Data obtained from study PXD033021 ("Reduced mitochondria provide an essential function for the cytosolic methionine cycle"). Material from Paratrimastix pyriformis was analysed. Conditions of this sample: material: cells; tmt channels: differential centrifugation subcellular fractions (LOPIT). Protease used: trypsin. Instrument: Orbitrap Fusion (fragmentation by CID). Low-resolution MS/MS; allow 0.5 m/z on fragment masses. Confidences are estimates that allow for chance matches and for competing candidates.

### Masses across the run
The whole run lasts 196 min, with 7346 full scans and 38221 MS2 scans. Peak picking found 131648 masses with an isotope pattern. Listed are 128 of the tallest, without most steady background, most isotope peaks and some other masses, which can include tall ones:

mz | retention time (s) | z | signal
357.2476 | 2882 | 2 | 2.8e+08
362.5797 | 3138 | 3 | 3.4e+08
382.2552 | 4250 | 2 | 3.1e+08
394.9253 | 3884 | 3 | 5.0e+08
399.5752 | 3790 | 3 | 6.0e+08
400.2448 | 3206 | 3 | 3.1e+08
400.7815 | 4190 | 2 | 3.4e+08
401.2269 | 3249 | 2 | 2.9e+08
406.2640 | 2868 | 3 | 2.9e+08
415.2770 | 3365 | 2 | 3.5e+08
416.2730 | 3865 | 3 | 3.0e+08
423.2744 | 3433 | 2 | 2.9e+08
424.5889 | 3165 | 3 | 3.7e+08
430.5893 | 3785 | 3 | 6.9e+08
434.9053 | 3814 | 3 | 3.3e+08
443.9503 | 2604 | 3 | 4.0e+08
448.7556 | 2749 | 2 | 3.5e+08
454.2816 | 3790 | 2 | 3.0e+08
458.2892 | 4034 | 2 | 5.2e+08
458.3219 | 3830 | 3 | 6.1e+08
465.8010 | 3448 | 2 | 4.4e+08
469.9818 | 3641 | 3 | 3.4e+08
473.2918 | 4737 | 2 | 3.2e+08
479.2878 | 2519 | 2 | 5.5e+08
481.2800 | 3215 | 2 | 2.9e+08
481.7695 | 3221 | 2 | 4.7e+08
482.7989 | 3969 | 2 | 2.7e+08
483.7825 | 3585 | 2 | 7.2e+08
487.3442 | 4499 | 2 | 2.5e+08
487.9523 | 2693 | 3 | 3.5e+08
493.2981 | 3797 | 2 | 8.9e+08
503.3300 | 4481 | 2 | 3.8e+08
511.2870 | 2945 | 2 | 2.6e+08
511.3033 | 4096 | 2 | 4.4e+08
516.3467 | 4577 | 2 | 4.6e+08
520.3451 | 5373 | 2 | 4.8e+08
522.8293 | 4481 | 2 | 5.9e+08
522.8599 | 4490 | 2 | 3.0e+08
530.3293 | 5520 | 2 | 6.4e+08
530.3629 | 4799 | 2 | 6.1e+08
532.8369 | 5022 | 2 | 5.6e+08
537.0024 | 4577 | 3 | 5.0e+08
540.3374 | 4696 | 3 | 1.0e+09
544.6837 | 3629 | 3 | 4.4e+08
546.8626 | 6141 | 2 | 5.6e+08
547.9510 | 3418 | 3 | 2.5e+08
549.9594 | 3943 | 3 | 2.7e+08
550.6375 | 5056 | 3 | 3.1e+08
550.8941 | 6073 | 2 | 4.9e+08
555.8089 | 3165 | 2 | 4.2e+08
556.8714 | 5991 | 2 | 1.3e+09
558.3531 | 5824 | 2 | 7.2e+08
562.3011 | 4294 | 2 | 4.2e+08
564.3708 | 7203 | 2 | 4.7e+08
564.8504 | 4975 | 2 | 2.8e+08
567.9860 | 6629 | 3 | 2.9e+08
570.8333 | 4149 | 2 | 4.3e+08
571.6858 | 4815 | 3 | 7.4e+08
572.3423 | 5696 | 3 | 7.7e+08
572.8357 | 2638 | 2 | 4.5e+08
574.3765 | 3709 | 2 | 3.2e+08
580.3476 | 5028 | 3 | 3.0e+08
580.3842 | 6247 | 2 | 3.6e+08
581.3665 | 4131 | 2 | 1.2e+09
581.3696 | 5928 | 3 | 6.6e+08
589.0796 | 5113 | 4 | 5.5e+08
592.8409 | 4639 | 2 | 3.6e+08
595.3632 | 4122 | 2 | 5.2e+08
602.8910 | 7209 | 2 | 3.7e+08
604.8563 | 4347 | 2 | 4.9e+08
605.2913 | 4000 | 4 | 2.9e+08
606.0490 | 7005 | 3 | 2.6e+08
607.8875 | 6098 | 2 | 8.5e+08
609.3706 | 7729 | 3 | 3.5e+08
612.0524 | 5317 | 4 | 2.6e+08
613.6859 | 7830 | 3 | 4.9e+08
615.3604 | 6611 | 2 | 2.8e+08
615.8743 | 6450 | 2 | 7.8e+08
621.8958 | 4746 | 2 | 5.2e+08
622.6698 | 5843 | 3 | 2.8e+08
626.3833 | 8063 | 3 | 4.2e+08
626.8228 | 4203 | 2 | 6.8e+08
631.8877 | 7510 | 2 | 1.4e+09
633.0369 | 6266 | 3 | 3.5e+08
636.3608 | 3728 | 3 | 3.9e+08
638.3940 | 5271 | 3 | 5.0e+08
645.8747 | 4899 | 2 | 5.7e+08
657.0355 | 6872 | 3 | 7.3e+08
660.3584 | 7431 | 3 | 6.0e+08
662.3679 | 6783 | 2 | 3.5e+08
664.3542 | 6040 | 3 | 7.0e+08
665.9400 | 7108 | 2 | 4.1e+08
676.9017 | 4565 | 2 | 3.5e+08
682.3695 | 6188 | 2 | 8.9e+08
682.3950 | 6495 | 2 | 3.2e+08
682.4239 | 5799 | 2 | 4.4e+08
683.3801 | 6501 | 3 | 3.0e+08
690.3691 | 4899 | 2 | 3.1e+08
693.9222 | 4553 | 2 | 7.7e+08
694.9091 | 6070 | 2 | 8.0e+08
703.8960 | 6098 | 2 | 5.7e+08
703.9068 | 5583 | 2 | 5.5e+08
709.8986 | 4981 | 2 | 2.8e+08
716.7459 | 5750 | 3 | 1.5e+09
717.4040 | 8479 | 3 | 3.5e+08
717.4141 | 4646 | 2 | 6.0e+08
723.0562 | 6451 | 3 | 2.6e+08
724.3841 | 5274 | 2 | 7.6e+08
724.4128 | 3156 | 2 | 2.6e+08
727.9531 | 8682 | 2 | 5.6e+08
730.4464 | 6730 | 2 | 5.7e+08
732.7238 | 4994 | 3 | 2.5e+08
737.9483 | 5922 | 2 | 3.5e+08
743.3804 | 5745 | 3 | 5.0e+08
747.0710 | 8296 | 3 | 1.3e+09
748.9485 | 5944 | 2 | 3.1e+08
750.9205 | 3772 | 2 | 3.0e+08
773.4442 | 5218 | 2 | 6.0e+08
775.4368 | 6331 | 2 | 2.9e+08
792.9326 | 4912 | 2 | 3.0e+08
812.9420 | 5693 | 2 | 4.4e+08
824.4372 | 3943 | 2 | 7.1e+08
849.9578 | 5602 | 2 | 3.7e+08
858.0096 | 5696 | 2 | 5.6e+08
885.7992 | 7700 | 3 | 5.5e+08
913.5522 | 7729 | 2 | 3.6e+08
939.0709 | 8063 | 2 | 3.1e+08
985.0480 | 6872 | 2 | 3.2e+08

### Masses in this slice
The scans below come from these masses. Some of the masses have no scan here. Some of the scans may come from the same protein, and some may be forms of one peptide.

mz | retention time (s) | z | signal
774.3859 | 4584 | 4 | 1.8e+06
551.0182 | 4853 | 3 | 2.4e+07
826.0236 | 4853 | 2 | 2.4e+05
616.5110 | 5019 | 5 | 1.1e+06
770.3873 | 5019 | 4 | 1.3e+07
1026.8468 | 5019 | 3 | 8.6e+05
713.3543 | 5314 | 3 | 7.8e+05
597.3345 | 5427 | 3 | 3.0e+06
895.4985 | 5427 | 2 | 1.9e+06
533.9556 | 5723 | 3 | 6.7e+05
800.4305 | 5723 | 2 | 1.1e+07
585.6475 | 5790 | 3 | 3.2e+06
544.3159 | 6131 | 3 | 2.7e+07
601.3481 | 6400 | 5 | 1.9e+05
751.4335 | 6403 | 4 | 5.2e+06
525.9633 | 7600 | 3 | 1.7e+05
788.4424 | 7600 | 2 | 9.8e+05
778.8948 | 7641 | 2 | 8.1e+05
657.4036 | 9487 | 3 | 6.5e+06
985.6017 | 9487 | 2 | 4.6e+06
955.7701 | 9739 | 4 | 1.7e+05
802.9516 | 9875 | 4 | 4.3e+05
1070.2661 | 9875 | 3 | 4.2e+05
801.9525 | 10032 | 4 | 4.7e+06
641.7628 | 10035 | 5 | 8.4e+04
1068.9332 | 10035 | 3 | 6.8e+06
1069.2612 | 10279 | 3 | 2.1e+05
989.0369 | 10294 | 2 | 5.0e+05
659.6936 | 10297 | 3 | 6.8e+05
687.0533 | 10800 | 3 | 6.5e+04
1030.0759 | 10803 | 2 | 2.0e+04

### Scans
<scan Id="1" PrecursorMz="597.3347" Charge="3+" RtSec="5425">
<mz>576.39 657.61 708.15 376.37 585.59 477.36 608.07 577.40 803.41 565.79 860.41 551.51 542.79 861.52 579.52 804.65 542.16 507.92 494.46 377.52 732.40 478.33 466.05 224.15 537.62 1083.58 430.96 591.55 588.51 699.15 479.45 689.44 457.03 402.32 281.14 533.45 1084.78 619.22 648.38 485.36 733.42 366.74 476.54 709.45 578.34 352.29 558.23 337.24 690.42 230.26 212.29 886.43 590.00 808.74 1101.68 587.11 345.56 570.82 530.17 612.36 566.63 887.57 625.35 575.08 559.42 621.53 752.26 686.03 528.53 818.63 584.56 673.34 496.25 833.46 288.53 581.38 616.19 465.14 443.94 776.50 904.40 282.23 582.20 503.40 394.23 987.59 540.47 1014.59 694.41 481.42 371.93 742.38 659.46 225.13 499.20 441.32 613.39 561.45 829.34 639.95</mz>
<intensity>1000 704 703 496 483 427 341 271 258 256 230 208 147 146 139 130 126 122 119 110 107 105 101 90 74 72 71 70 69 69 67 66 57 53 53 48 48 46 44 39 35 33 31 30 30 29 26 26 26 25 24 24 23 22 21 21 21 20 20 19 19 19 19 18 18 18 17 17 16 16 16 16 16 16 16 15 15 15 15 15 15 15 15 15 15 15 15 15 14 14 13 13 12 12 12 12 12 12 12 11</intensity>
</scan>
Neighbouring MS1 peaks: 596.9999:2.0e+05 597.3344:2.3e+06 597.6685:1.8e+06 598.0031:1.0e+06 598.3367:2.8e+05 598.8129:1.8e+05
Peptide: (tmt)-DGGC(cam)IAGPGSIVTK(tmt) (very high, 99%)
Assigned peaks:
- y1, 376.37
- y1 isotope, 377.52
- b2, 402.32
- b7^2, 430.96
- y7^2, 466.05
- y2, 477.36
- y2 isotope, 478.33
- y8-H2O^2, 485.36
- y8^2, 494.46
- b9^2, 507.92
- b10^2, 551.51
- y3, 576.39
- y3 isotope, 577.40
- b11^2, 608.07
- b4, 619.22
- b12-H2O^2, 648.38
- b12^2, 657.61
- y4, 689.44
- y4 isotope, 690.42
- b13^2, 708.15
- b5, 732.40
- b5 isotope, 733.42
- b6, 803.41
- b7, 860.41
- b7 isotope, 861.52
- b10-H2O, 1083.58
- b10, 1101.68

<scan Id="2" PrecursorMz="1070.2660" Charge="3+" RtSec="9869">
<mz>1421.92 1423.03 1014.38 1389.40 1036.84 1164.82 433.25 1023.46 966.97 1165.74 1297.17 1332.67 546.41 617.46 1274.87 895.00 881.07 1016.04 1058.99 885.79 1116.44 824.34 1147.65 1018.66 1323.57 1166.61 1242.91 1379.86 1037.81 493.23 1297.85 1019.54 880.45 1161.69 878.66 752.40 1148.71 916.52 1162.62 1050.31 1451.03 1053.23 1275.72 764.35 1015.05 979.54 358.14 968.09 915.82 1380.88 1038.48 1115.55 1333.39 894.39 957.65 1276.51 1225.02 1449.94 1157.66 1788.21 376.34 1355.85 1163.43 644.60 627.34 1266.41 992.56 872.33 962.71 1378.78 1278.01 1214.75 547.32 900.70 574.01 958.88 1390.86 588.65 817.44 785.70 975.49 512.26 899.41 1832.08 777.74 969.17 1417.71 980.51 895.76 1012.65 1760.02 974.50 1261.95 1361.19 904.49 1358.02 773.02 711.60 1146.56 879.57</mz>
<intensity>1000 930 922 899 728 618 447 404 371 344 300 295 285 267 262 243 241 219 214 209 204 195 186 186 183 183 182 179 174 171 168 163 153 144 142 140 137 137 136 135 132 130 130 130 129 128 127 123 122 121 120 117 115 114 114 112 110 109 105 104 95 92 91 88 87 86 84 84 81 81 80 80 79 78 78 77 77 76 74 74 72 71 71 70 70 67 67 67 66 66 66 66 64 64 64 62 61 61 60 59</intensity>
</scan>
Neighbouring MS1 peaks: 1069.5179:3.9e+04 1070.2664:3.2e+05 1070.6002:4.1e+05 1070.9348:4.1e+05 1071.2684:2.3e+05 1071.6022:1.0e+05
Peptide: (tmt)-QPTAW(kyn)TGSVLFPQIATLQGTNFALGK(tmt) (high, 85%)
Assigned peaks:
- y1, 376.34
- y2, 433.25
- y3, 546.41
- y3 isotope, 547.32
- y4, 617.46
- b4, 627.34
- y13-H2O^2, 773.02
- b5, 817.44
- b13^2, 824.34
- y6, 878.66
- y6 isotope, 879.57
- y15-H2O^2, 885.79
- y15^2, 895.00
- b6-H2O, 900.70
- b7-H2O or b16-H2O^2, 957.65
- y7-NH3, 962.71
- b16^2, 966.97
- b7, 975.49
- y7, 979.54
- y7 isotope, 980.51
- b17-H2O^2, 1014.38
- y8-H2O, 1018.66
- b17^2, 1023.46
- y8, 1036.84
- y8 isotope, 1037.81
- y20^2, 1146.56
- b9, 1161.69
- y9, 1164.82
- y9 isotope, 1165.74
- b10, 1274.87
- b10 isotope, 1275.72
- y10, 1278.01
- b22^2, 1297.17
- b23-H2O^2, 1323.57
- b23^2, 1332.67
- y11, 1378.78
- b24-H2O^2, 1379.86
- b11, 1421.92
- b11 isotope, 1423.03
- y12, 1449.94
- b14, 1760.02
- y15, 1788.21

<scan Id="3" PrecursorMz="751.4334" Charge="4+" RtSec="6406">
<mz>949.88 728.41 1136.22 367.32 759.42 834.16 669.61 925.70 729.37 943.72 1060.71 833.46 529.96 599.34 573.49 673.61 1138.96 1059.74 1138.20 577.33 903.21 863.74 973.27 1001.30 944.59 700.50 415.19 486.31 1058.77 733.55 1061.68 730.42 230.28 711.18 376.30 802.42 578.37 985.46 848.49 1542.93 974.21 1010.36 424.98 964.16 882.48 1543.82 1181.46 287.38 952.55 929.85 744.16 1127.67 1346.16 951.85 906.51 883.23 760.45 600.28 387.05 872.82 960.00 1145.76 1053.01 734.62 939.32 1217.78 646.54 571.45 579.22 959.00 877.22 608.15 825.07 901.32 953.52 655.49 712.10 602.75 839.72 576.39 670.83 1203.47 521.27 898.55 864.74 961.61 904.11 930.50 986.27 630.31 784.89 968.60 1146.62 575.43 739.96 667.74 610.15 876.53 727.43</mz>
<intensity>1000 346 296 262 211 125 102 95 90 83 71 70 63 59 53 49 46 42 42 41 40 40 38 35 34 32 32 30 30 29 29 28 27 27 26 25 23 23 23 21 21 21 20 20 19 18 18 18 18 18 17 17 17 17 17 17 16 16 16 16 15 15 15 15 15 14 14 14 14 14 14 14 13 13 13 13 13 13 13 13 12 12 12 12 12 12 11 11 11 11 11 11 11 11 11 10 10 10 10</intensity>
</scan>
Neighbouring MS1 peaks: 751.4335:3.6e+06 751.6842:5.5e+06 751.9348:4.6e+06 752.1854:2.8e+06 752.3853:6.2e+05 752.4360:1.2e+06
Peptide: (tmt)-GQALEPC(cam)PVRPFYISPLDK(tmt)K(tmt) (very high, 99%)
Assigned peaks:
- y2^2, 367.32
- y1, 376.30
- b2, 415.19
- y3^2, 424.98
- b3, 486.31
- y5^2, 529.96
- y6^2, 573.49
- b4, 599.34
- b4 isotope, 600.28
- b10^2, 669.61
- y13^3, 673.61
- a5, 700.50
- b5, 728.41
- b5 isotope, 729.37
- y2, 733.55
- y2 isotope, 734.62
- y15^3, 759.42
- y10^2, 833.46
- y3, 848.49
- y4-H2O, 943.72
- b15-H2O^2, 964.16
- b15^2, 973.27
- b7, 985.46
- b7 isotope, 986.27
- y5, 1058.77
- y15^2, 1138.20

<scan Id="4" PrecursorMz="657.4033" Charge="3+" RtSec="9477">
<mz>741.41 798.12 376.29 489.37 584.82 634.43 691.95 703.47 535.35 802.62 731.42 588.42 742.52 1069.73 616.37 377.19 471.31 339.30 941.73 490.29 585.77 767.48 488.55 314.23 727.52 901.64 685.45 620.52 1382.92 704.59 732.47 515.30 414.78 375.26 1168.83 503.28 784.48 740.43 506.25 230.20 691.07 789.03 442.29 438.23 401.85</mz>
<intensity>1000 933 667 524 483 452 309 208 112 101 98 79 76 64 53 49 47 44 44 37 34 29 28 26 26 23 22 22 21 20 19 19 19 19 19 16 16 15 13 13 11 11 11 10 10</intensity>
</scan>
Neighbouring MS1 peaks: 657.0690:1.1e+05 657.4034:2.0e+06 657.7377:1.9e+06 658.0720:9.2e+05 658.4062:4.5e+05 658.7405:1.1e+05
Peptide: (tmt)-SSVLDPLQVVDVLK(tmt) (very high, 99%)
Assigned peaks:
- y1, 376.29
- y1 isotope, 377.19
- y2, 489.37
- y2 isotope, 490.29
- b3, 503.28
- b8^2, 535.35
- b9^2, 584.82
- y3, 588.42
- b4, 616.37
- y9^2, 620.52
- b10^2, 634.43
- y4-H2O, 685.45
- b11^2, 691.95
- y4, 703.47
- y4 isotope, 704.59
- b5, 731.42
- b5 isotope, 732.47
- b12^2, 741.41
- b13^2, 798.12
- y5, 802.62
- y6, 901.64
- b7, 941.73
- b8, 1069.73
- b11, 1382.92

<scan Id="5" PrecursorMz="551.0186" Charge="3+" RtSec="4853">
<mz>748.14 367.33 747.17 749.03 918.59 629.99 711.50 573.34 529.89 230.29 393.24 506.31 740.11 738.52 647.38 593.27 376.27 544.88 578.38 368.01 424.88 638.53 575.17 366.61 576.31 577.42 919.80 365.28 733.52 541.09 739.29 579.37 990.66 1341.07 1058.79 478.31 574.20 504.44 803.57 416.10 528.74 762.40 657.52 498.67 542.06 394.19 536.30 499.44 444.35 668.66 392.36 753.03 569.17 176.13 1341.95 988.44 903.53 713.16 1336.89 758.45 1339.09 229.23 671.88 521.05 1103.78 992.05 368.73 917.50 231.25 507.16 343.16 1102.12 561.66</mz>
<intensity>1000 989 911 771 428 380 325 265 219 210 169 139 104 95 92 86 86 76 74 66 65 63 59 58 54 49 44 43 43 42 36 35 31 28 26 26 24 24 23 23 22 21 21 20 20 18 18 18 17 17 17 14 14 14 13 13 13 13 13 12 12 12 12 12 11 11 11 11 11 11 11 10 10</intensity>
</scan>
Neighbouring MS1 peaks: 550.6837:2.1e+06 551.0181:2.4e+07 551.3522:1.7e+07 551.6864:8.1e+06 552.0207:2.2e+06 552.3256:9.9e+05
Compared with scan 3, the neutral mass is about 1351.67 Da lighter. Shared peaks include that scan's y1, y2, y2^2, y3^2, y5, y5^2 and y6^2.
Peptide: (tmt)-YISPLDK(tmt)K(tmt) (very high, 99%)
Assigned peaks:
- a1, 365.28
- y2^2, 367.33
- y1, 376.27
- b1, 393.24
- b1 isotope, 394.19
- y3^2, 424.88
- a2, 478.31
- b2, 506.31
- b2 isotope, 507.16
- y5^2, 529.89
- y6^2, 573.34
- b3, 593.27
- y7^2, 629.99
- b7^2, 638.53
- y2, 733.52
- b5, 803.57
- b6, 918.59
- y5, 1058.79

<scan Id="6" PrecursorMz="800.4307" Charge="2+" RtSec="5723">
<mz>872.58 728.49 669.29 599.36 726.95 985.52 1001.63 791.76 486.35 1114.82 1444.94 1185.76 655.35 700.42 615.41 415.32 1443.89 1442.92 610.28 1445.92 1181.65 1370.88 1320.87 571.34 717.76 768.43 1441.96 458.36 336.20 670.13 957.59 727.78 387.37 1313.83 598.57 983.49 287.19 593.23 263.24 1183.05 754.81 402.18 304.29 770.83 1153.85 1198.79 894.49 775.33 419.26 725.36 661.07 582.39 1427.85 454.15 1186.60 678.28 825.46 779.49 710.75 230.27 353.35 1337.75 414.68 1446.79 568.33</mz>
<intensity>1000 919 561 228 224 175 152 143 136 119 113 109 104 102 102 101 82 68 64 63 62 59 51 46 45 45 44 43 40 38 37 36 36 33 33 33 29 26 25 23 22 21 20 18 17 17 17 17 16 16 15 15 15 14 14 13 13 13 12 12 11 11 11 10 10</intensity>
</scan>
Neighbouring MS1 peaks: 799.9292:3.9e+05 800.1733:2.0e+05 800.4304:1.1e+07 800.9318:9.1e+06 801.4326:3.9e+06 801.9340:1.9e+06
Relative to scan 3, the neutral mass is about 1402.86 Da lighter. The peaks in common include scan 3's b2, b3, b4, b5, b7 and b10^2.
Peptide: (tmt)-GQALEPC(cam)PVRPF (very high, 99%)
Assigned peaks:
- y2, 263.24
- b1, 287.19
- a2, 387.37
- y3-NH3, 402.18
- b2, 415.32
- y3, 419.26
- a3, 458.36
- b3, 486.35
- a4, 571.34
- b4-NH3, 582.39
- b4, 599.36
- y5, 615.41
- b10^2, 669.29
- a5, 700.42
- b5, 728.49
- p-H2O^2, 791.76
- y7, 872.58
- a7, 957.59
- y8-H2O, 983.49
- b7, 985.52
- y8, 1001.63
- y9, 1114.82
- b9, 1181.65
- y10, 1185.76
- y10 isotope, 1186.60
- y11, 1313.83
- b10-NH3, 1320.87
- b10, 1337.75

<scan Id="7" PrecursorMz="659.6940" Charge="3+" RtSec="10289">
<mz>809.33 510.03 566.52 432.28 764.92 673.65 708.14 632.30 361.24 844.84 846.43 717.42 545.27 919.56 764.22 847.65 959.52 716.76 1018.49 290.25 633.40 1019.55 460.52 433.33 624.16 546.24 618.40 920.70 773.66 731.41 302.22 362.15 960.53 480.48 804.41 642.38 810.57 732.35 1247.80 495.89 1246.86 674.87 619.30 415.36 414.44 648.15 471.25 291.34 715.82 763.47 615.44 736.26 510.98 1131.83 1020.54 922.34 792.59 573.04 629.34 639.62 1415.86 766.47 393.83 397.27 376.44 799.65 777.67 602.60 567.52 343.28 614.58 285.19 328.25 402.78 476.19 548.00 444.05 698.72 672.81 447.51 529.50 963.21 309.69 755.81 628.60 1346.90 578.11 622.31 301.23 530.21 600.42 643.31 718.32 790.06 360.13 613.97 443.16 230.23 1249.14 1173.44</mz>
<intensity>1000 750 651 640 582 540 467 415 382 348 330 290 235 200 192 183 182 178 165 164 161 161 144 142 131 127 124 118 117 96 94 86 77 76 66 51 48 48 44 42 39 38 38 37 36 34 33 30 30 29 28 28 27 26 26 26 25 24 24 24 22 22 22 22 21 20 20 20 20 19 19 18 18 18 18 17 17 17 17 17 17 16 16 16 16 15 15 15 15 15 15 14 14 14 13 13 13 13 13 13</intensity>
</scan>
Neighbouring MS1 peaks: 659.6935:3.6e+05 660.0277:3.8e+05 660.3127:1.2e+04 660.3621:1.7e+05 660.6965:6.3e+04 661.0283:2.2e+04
Peptide: (tmt)-ALGFWDVIDVSLAADR (very high, 99%)
Assigned peaks:
- y2, 290.25
- y3, 361.24
- y3 isotope, 362.15
- b2, 414.44
- y4, 432.28
- y4 isotope, 433.33
- b6^2, 460.52
- y9^2, 480.48
- b7^2, 510.03
- y5, 545.27
- b8^2, 566.52
- b4, 618.40
- b4 isotope, 619.30
- b9^2, 624.16
- y6, 632.30
- y6 isotope, 633.40
- b10^2, 673.65
- b11-H2O^2, 708.14
- b11^2, 716.76
- y7, 731.41
- y7 isotope, 732.35
- b12^2 or y14-H2O^2, 773.66
- b5, 804.41
- b13^2, 809.33
- b14^2, 844.84
- y8, 846.43
- b6, 919.56
- b6 isotope, 920.70
- y9, 959.52
- y9 isotope, 960.53
- b7, 1018.49
- b8, 1131.83
- b9, 1246.86

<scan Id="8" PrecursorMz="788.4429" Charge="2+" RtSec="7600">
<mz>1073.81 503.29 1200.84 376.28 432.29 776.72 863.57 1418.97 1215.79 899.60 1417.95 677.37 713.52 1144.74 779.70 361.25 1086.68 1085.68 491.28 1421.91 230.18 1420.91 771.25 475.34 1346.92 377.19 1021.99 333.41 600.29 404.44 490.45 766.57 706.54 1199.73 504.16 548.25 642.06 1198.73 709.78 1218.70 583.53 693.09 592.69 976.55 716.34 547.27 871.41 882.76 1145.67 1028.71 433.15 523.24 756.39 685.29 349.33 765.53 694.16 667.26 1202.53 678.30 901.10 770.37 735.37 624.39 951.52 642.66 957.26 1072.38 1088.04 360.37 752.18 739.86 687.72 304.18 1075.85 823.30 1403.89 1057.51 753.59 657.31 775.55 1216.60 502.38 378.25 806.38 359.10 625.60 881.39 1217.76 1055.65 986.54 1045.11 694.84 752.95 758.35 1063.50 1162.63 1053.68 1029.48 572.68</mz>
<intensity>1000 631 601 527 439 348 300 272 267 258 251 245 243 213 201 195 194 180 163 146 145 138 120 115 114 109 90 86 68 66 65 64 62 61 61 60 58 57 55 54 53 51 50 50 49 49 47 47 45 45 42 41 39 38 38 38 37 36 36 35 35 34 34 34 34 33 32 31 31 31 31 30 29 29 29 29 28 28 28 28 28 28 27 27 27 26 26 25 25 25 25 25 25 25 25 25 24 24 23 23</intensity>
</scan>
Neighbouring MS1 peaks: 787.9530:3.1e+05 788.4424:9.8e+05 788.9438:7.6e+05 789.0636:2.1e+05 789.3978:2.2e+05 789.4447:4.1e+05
Peptide: (tmt)-MAAPIWWDK(tmt) (very high, 99%)
Assigned peaks:
- a1, 333.41
- b1, 361.25
- y1, 376.28
- y1 isotope, 377.19
- a2, 404.44
- b2, 432.29
- b2 isotope, 433.15
- a3, 475.34
- y2, 491.28
- b3, 503.29
- b3 isotope, 504.16
- y3, 677.37
- y3 isotope, 678.30
- b5, 713.52
- p-H2O^2, 779.70
- y4, 863.57
- b6, 899.60
- y5, 976.55
- y6-H2O, 1055.65
- y6, 1073.81
- b7, 1085.68
- y7, 1144.74
- y7 isotope, 1145.67
- y8-NH3, 1198.73
- b8, 1200.84
- y8, 1215.79
- y8 isotope, 1216.60

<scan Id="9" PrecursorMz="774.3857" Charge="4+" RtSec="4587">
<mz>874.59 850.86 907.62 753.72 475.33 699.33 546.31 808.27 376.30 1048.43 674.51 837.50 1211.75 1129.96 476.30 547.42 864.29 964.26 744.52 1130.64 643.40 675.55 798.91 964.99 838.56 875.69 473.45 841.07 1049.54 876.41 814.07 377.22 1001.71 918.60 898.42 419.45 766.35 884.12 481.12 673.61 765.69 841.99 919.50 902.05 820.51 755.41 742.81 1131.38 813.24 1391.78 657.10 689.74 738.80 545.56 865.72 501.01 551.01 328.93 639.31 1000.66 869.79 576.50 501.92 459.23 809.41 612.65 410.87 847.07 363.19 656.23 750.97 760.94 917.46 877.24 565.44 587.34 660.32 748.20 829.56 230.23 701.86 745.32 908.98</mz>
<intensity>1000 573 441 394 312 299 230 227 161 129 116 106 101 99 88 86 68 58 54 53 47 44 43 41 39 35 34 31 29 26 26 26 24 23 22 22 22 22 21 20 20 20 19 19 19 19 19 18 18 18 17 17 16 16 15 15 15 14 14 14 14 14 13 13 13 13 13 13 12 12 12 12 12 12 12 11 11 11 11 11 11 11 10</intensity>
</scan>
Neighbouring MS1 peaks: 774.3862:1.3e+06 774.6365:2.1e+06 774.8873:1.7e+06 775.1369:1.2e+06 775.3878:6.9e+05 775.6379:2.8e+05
Peptide: (tmt)-VVEHHEPLM(ox)TTSC(cam)C(cam)PAYYQAVK(tmt) (very high, 99%)
Assigned peaks:
- y1, 376.30
- y1 isotope, 377.22
- y5^2, 419.45
- y2, 475.33
- y2 isotope, 476.30
- y3, 546.31
- y3 isotope, 547.42
- y4, 674.51
- y4 isotope, 675.55
- b16^3, 699.33
- b17^3, 753.72
- y5, 837.50
- y5 isotope, 838.56
- b19^3, 850.86
- b16^2, 1048.43
- b17^2, 1129.96

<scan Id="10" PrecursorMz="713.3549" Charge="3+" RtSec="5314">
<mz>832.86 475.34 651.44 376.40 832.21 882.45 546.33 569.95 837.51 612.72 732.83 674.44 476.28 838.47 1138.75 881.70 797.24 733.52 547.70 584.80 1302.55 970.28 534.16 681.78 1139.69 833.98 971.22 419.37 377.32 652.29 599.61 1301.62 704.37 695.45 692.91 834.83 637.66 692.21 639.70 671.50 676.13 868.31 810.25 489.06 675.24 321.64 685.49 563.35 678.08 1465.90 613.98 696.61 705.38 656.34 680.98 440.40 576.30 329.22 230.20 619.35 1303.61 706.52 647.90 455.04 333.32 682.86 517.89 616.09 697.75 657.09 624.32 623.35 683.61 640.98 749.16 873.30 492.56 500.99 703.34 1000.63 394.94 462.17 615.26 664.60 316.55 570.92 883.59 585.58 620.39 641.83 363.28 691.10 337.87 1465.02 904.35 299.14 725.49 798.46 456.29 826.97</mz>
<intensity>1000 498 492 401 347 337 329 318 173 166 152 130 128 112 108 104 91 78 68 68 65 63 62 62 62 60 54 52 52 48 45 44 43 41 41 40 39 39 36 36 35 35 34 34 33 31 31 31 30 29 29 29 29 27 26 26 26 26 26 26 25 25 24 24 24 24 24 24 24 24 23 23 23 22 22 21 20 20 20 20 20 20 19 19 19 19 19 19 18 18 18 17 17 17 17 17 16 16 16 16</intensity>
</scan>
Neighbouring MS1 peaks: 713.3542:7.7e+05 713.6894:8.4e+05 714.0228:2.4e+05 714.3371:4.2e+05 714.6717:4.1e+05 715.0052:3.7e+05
Against scan 9, the neutral mass is about 956.47 Da lighter. Shared peaks include that scan's y1, y2, y3, y4 and y5. Moved by the same mass, divided by the ion's charge: that scan's b16^2 to 569.95 (b8^2 here), b17^2 to 651.44 (b9^2 here).
Peptide: (tmt)-MTTSC(cam)C(cam)PAYYQAVK(tmt) (very high, 99%)
Assigned peaks:
- y1, 376.40
- y1 isotope, 377.32
- y2, 475.34
- y2 isotope, 476.28
- y3, 546.33
- b3, 563.35
- b8^2, 569.95
- y8^2, 584.80
- b9^2, 651.44
- y4, 674.44
- b10^2, 732.83
- b11^2, 797.24
- b5, 810.25
- b12^2, 832.86
- y5, 837.51
- y5 isotope, 838.47
- b13^2, 881.70
- b6, 970.28
- b8, 1138.75
- b8 isotope, 1139.69
- b9, 1301.62

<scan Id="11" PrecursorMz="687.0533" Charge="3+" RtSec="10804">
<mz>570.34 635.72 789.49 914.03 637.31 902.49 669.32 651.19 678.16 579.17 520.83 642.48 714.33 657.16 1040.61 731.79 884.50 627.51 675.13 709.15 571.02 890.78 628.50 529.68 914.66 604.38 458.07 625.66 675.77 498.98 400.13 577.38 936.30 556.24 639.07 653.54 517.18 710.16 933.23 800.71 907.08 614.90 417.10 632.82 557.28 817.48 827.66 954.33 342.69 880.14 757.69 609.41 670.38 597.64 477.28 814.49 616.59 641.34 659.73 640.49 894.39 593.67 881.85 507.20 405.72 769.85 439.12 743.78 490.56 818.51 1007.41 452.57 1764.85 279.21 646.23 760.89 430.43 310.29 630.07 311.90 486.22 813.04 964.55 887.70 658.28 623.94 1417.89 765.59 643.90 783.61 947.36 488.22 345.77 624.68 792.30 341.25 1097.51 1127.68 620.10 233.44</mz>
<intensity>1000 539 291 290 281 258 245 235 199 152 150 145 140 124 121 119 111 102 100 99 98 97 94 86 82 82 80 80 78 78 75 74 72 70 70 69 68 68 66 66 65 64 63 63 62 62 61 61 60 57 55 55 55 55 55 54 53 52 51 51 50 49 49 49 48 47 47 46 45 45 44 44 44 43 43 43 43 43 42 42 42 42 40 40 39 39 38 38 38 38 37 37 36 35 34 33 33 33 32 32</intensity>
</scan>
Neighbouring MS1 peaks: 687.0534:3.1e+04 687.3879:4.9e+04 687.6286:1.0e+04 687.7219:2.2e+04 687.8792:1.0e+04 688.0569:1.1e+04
Peptide: (tmt)-QPTAWTGSVLFPQIATL (high, 90%)
Assigned peaks:
- b6^2, 458.07
- b8-H2O^2, 520.83
- b8^2, 529.68
- b9-H2O^2, 570.34
- b9^2, 579.17
- b4-H2O, 609.41
- b4, 627.51
- b10^2, 635.72
- y6, 642.48
- y7, 789.49
- y8-H2O, 884.50
- y8, 902.49
- b15^2, 914.03
- b16^2, 964.55
- b8-H2O, 1040.61
- b11, 1417.89

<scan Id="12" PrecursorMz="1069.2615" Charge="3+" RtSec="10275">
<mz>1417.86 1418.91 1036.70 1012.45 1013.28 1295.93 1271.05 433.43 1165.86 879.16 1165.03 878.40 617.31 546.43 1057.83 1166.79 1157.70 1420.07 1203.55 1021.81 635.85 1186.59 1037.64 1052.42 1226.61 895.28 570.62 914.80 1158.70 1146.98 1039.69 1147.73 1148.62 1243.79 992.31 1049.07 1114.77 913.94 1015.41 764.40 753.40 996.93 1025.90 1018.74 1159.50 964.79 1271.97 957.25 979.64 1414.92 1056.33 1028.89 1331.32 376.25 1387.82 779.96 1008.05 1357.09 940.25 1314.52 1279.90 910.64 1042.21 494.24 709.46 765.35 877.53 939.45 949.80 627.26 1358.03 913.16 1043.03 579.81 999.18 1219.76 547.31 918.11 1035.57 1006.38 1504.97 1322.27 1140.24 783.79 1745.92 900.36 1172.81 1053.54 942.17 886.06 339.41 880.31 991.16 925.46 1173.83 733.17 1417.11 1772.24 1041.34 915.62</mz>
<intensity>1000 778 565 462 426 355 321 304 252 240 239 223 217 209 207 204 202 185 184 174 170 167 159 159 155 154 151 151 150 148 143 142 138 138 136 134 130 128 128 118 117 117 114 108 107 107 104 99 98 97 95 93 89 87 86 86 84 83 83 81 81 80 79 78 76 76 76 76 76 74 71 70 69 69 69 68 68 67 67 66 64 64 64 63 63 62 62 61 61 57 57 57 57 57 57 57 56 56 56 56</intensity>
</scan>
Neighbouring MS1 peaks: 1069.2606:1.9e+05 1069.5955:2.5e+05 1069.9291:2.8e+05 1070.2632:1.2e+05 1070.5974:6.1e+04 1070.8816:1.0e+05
Peptide: (tmt)-QPTAWTGSVLFPQIATLQ(deam)GTNFALGK(tmt) (low, 45%); else (tmt)-QPTAWTGSVLFPQ(deam)IATLQGTNFALGK(tmt) (very low, 30%); else (tmt)-QPTAWTGSVLFPQIATLQGTN(deam)FALGK(tmt) (very low, 15%)
Same sequence; the site is what is uncertain.
Assigned peaks (best match):
- y1, 376.25
- y2, 433.43
- y3, 546.43
- y3 isotope, 547.31
- y4, 617.31
- b4, 627.26
- y5, 764.40
- y5 isotope, 765.35
- y6 or b14^2, 878.40
- y15-H2O^2, 886.06
- y15^2, 895.28
- b15^2, 913.94
- b16^2, 964.79
- y7, 979.64
- b17-H2O^2, 1012.45
- y8-H2O, 1018.74
- y8, 1036.70
- y8 isotope, 1037.64
- y20^2, 1146.98
- y9-H2O, 1147.73
- b9, 1157.70
- b9 isotope, 1158.70
- b20^2, 1165.03
- y9, 1165.86
- y9 isotope, 1166.79
- b10, 1271.05
- b10 isotope, 1271.97
- b11, 1417.86
- b11 isotope, 1418.91

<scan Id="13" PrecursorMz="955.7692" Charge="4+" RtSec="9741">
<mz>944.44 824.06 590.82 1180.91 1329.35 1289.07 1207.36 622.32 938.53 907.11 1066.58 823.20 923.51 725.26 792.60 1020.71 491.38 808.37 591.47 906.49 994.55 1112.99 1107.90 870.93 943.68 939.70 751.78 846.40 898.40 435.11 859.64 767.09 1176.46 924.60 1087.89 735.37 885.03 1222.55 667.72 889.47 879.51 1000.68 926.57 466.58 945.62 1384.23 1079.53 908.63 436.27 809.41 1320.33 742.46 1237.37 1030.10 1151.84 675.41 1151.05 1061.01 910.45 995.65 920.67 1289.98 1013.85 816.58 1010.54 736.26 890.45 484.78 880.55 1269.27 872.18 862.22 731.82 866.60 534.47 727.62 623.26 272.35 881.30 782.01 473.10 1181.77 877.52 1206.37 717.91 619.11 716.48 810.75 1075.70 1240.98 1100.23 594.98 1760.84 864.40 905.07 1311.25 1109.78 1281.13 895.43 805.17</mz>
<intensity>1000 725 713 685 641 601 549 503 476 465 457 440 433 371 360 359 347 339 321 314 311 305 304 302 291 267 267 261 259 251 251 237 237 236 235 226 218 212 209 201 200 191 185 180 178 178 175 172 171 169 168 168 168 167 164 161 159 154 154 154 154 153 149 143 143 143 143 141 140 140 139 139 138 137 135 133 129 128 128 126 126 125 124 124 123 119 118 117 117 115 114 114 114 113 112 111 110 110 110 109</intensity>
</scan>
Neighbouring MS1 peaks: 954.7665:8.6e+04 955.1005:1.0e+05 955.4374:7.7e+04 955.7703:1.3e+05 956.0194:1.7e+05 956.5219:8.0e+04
Peptide: (tmt)-FHEVPEVIPATPVPAQTPVTQMLIDSGLMDK(tmt) via the M+1 peak (very high, 98%)
Assigned peaks:
- b6^2, 484.78
- y2, 491.38
- b7^2, 534.47
- b8^2, 590.82
- y3, 622.32
- y3 isotope, 623.26
- y4, 735.37
- b4, 742.46
- y5, 792.60
- y6, 879.51
- y6 isotope, 880.55
- y7, 994.55
- y7 isotope, 995.65
- y18^2, 1087.89
- y8, 1107.90
- b8, 1180.91
- b8 isotope, 1181.77
- y23^2, 1320.33

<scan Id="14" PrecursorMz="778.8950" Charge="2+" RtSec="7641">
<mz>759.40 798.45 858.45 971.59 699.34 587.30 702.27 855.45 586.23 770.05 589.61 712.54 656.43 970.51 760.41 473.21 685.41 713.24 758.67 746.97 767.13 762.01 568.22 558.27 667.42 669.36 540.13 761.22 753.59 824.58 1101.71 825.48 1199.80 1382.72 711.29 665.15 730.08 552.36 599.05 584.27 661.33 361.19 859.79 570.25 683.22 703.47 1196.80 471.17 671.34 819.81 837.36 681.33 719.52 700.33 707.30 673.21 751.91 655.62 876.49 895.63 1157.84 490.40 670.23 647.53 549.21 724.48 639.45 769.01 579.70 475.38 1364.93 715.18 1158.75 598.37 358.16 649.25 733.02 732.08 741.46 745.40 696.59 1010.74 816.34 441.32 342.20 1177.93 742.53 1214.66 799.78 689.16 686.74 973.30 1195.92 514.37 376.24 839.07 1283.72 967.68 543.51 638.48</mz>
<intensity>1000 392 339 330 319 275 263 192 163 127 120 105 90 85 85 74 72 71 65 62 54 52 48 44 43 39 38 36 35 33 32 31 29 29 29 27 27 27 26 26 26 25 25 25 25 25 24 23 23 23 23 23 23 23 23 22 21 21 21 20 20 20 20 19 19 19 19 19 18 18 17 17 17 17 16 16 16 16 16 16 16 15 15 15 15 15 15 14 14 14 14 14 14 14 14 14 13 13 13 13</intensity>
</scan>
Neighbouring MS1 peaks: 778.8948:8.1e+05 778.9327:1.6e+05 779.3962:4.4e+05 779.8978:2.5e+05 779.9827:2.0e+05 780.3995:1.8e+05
Peptide: DLEDILVGDPESVR (very high, 99%)
Assigned peaks:
- y3, 361.19
- y4, 490.40
- a5, 558.27
- b5-H2O, 568.22
- y5-NH3, 570.25
- b5, 586.23
- y5, 587.30
- a6, 671.34
- b6-H2O, 681.33
- y6-NH3, 685.41
- b6, 699.34
- b6 isotope, 700.33
- y6, 702.27
- y13-H2O^2, 712.54
- y7, 759.40
- y7 isotope, 760.41
- p-H2O^2, 770.05
- b7, 798.45
- b8-H2O, 837.36
- b8, 855.45
- y8, 858.45
- b9, 970.51
- y9, 971.59
- b13, 1382.72

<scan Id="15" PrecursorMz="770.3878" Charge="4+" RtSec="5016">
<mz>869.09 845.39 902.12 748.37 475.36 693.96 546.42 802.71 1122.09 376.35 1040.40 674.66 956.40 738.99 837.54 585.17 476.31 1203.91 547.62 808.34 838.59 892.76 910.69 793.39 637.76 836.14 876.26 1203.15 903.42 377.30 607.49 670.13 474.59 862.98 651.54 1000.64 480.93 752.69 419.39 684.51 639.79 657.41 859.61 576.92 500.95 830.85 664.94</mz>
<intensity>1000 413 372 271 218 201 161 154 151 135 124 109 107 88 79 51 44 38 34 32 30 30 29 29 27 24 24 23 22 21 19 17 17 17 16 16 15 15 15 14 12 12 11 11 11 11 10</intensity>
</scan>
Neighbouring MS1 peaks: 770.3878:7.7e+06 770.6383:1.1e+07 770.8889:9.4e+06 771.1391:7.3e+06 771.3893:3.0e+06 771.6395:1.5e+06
Relative to scan 9, the neutral mass is about 15.99 Da lighter. Recurring here: that scan's y1, y2, y3, y4 and y5. Moved by the same mass, divided by the ion's charge: scan 9's b16^2 to 1040.40, b16^3 to 693.96, b17^3 to 748.37, b19^3 to 845.39.
Peptide: (tmt)-VVEHHEPLMTTSC(cam)C(cam)PAYYQAVK(tmt) (very high, 99%)
Assigned peaks:
- y1, 376.35
- y1 isotope, 377.30
- y2, 475.36
- y2 isotope, 476.31
- y3, 546.42
- y3 isotope, 547.62
- y4, 674.66
- b16^3, 693.96
- b17^3, 748.37
- b18^3, 802.71
- y5, 837.54
- y5 isotope, 838.59
- b19^3, 845.39
- b20^3, 869.09
- b13^2, 876.26
- b21^3, 902.12
- b14^2, 956.40
- y6, 1000.64
- b16^2, 1040.40
- b18^2, 1203.15

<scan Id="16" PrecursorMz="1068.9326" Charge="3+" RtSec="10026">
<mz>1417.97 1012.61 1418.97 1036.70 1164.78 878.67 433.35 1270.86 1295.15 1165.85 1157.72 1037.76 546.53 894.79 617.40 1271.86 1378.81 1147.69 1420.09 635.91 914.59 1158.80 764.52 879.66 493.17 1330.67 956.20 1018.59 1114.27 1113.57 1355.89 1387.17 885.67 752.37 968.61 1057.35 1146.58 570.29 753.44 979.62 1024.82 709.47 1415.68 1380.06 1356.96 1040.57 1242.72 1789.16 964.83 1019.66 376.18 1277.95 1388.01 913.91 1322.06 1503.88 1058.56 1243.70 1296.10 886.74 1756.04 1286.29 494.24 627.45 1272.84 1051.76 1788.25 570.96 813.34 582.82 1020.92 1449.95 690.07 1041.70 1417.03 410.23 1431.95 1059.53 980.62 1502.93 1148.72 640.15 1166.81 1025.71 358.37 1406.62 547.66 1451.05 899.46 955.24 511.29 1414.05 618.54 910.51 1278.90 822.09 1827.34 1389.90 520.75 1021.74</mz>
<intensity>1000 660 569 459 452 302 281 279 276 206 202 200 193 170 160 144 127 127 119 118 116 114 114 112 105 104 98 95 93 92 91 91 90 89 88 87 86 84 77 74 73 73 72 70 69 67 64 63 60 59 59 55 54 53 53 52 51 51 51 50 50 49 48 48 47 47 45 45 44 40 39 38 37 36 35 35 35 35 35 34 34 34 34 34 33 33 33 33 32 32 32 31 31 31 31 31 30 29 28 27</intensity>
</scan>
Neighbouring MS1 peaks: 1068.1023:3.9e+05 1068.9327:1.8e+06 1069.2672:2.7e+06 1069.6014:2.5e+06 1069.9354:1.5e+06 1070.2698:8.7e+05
Relative to scan 2, the neutral mass is about 4.00 Da lighter. Recurring here: scan 2's y8, y9, y10, y11, y12, y15, y15^2 and y20^2. Shifted by that mass, divided by the ion's charge: that scan's b9 to 1157.72, b10 to 1270.86, b11 to 1417.97, b13^2 to 822.09, b14 to 1756.04.
Peptide: (tmt)-QPTAWTGSVLFPQIATLQGTNFALGK(tmt) (very high, 99%)
Assigned peaks:
- y2, 433.35
- y3, 546.53
- y3 isotope, 547.66
- y4, 617.40
- y4 isotope, 618.54
- b4, 627.45
- b10^2, 635.91
- y11^2, 690.07
- y5, 764.52
- b13^2, 822.09
- y6, 878.67
- y6 isotope, 879.66
- y15-H2O^2, 885.67
- y15^2, 894.79
- b6, 914.59
- y7, 979.62
- y7 isotope, 980.62
- y8-H2O, 1018.59
- y17^2, 1024.82
- y8, 1036.70
- y8 isotope, 1037.76
- b8-H2O, 1040.57
- b19^2, 1113.57
- y20^2, 1146.58
- y9-NH3, 1147.69
- y9-NH3 isotope, 1148.72
- b9, 1157.72
- b9 isotope, 1158.80
- y9, 1164.78
- y9 isotope, 1165.85
- b10, 1270.86
- b10 isotope, 1271.86
- y10, 1277.95
- y10 isotope, 1278.90
- b22^2, 1295.15
- b23^2, 1330.67
- y11, 1378.81
- b24^2, 1387.17
- a11, 1389.90
- b11, 1417.97
- b11 isotope, 1418.97
- y12-H2O, 1431.95
- y12, 1449.95
- y12 isotope, 1451.05
- b14, 1756.04
- y15, 1788.25

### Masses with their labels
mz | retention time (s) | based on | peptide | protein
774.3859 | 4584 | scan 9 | (tmt)-VVEHHEPLM(ox)TTSC(cam)C(cam)PAYYQAVK(tmt) | Fe-hydrogenase (A0ABQ8UFD4)
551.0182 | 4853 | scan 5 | (tmt)-YISPLDK(tmt)K(tmt) | Fe-hydrogenase (A0ABQ8UFD4)
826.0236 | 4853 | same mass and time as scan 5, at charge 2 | (tmt)-YISPLDK(tmt)K(tmt) | Fe-hydrogenase (A0ABQ8UFD4)
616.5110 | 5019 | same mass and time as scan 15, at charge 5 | (tmt)-VVEHHEPLMTTSC(cam)C(cam)PAYYQAVK(tmt) | Fe-hydrogenase (A0ABQ8UFD4)
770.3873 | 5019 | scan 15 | (tmt)-VVEHHEPLMTTSC(cam)C(cam)PAYYQAVK(tmt) | Fe-hydrogenase (A0ABQ8UFD4)
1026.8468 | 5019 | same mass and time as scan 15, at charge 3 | (tmt)-VVEHHEPLMTTSC(cam)C(cam)PAYYQAVK(tmt) | Fe-hydrogenase (A0ABQ8UFD4)
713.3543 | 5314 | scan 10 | (tmt)-MTTSC(cam)C(cam)PAYYQAVK(tmt) | Fe-hydrogenase (A0ABQ8UFD4)
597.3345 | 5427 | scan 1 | (tmt)-DGGC(cam)IAGPGSIVTK(tmt) | Fe-hydrogenase (A0ABQ8UFD4)
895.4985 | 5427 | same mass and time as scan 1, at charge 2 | (tmt)-DGGC(cam)IAGPGSIVTK(tmt) | Fe-hydrogenase (A0ABQ8UFD4)
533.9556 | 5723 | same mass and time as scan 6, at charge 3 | (tmt)-GQALEPC(cam)PVRPF | Fe-hydrogenase (A0ABQ8UFD4)
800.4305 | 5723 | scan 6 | (tmt)-GQALEPC(cam)PVRPF | Fe-hydrogenase (A0ABQ8UFD4)
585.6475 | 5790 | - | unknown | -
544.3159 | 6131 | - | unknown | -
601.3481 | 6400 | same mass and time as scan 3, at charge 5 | (tmt)-GQALEPC(cam)PVRPFYISPLDK(tmt)K(tmt) | Fe-hydrogenase (A0ABQ8UFD4)
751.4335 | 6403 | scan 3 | (tmt)-GQALEPC(cam)PVRPFYISPLDK(tmt)K(tmt) | Fe-hydrogenase (A0ABQ8UFD4)
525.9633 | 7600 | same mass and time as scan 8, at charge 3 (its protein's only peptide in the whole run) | (tmt)-MAAPIWWDK(tmt) | Nucleotide-sugar transporter VRG4/SQV-7 (A0ABQ8UMC5) (rests on one peptide)
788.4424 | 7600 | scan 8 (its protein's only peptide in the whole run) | (tmt)-MAAPIWWDK(tmt) | Nucleotide-sugar transporter VRG4/SQV-7 (A0ABQ8UMC5) (rests on one peptide)
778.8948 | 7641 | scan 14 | DLEDILVGDPESVR | Fe-hydrogenase (A0ABQ8UFD4)
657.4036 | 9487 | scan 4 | (tmt)-SSVLDPLQVVDVLK(tmt) | Fe-hydrogenase (A0ABQ8UFD4)
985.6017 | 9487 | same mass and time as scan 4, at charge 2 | (tmt)-SSVLDPLQVVDVLK(tmt) | Fe-hydrogenase (A0ABQ8UFD4)
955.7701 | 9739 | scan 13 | (tmt)-FHEVPEVIPATPVPAQTPVTQMLIDSGLMDK(tmt) via the M+1 peak | Fe-hydrogenase (A0ABQ8UFD4)
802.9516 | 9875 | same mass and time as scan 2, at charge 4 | (tmt)-QPTAW(kyn)TGSVLFPQIATLQGTNFALGK(tmt) | Fe-hydrogenase (A0ABQ8UFD4)
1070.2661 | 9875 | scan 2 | (tmt)-QPTAW(kyn)TGSVLFPQIATLQGTNFALGK(tmt) | Fe-hydrogenase (A0ABQ8UFD4)
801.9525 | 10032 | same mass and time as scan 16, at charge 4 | (tmt)-QPTAWTGSVLFPQIATLQGTNFALGK(tmt) | Fe-hydrogenase (A0ABQ8UFD4)
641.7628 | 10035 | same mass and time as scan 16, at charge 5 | (tmt)-QPTAWTGSVLFPQIATLQGTNFALGK(tmt) | Fe-hydrogenase (A0ABQ8UFD4)
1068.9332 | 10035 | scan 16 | (tmt)-QPTAWTGSVLFPQIATLQGTNFALGK(tmt) | Fe-hydrogenase (A0ABQ8UFD4)
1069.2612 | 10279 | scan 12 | (tmt)-QPTAWTGSVLFPQIATLQ(deam)GTNFALGK(tmt) (site uncertain) | Fe-hydrogenase (A0ABQ8UFD4)
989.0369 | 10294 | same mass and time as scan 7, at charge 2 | (tmt)-ALGFWDVIDVSLAADR | Fe-hydrogenase (A0ABQ8UFD4)
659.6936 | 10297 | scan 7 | (tmt)-ALGFWDVIDVSLAADR | Fe-hydrogenase (A0ABQ8UFD4)
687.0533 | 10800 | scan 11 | (tmt)-QPTAWTGSVLFPQIATL | Fe-hydrogenase (A0ABQ8UFD4)
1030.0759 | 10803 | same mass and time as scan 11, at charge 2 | (tmt)-QPTAWTGSVLFPQIATL | Fe-hydrogenase (A0ABQ8UFD4)

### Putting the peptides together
- Scans 1, 2, 3, 4, 5, 6, 7, 9, 10, 11, 12, 13, 14, 15 and 16: 12 peptides of Fe-hydrogenase (PAPYR_6388, A0ABQ8UFD4). These scans cover residues 231-244, 277-292, 305-326, 402-427, 491-510, 536-549, 570-583 and 590-620 of its 626 residues.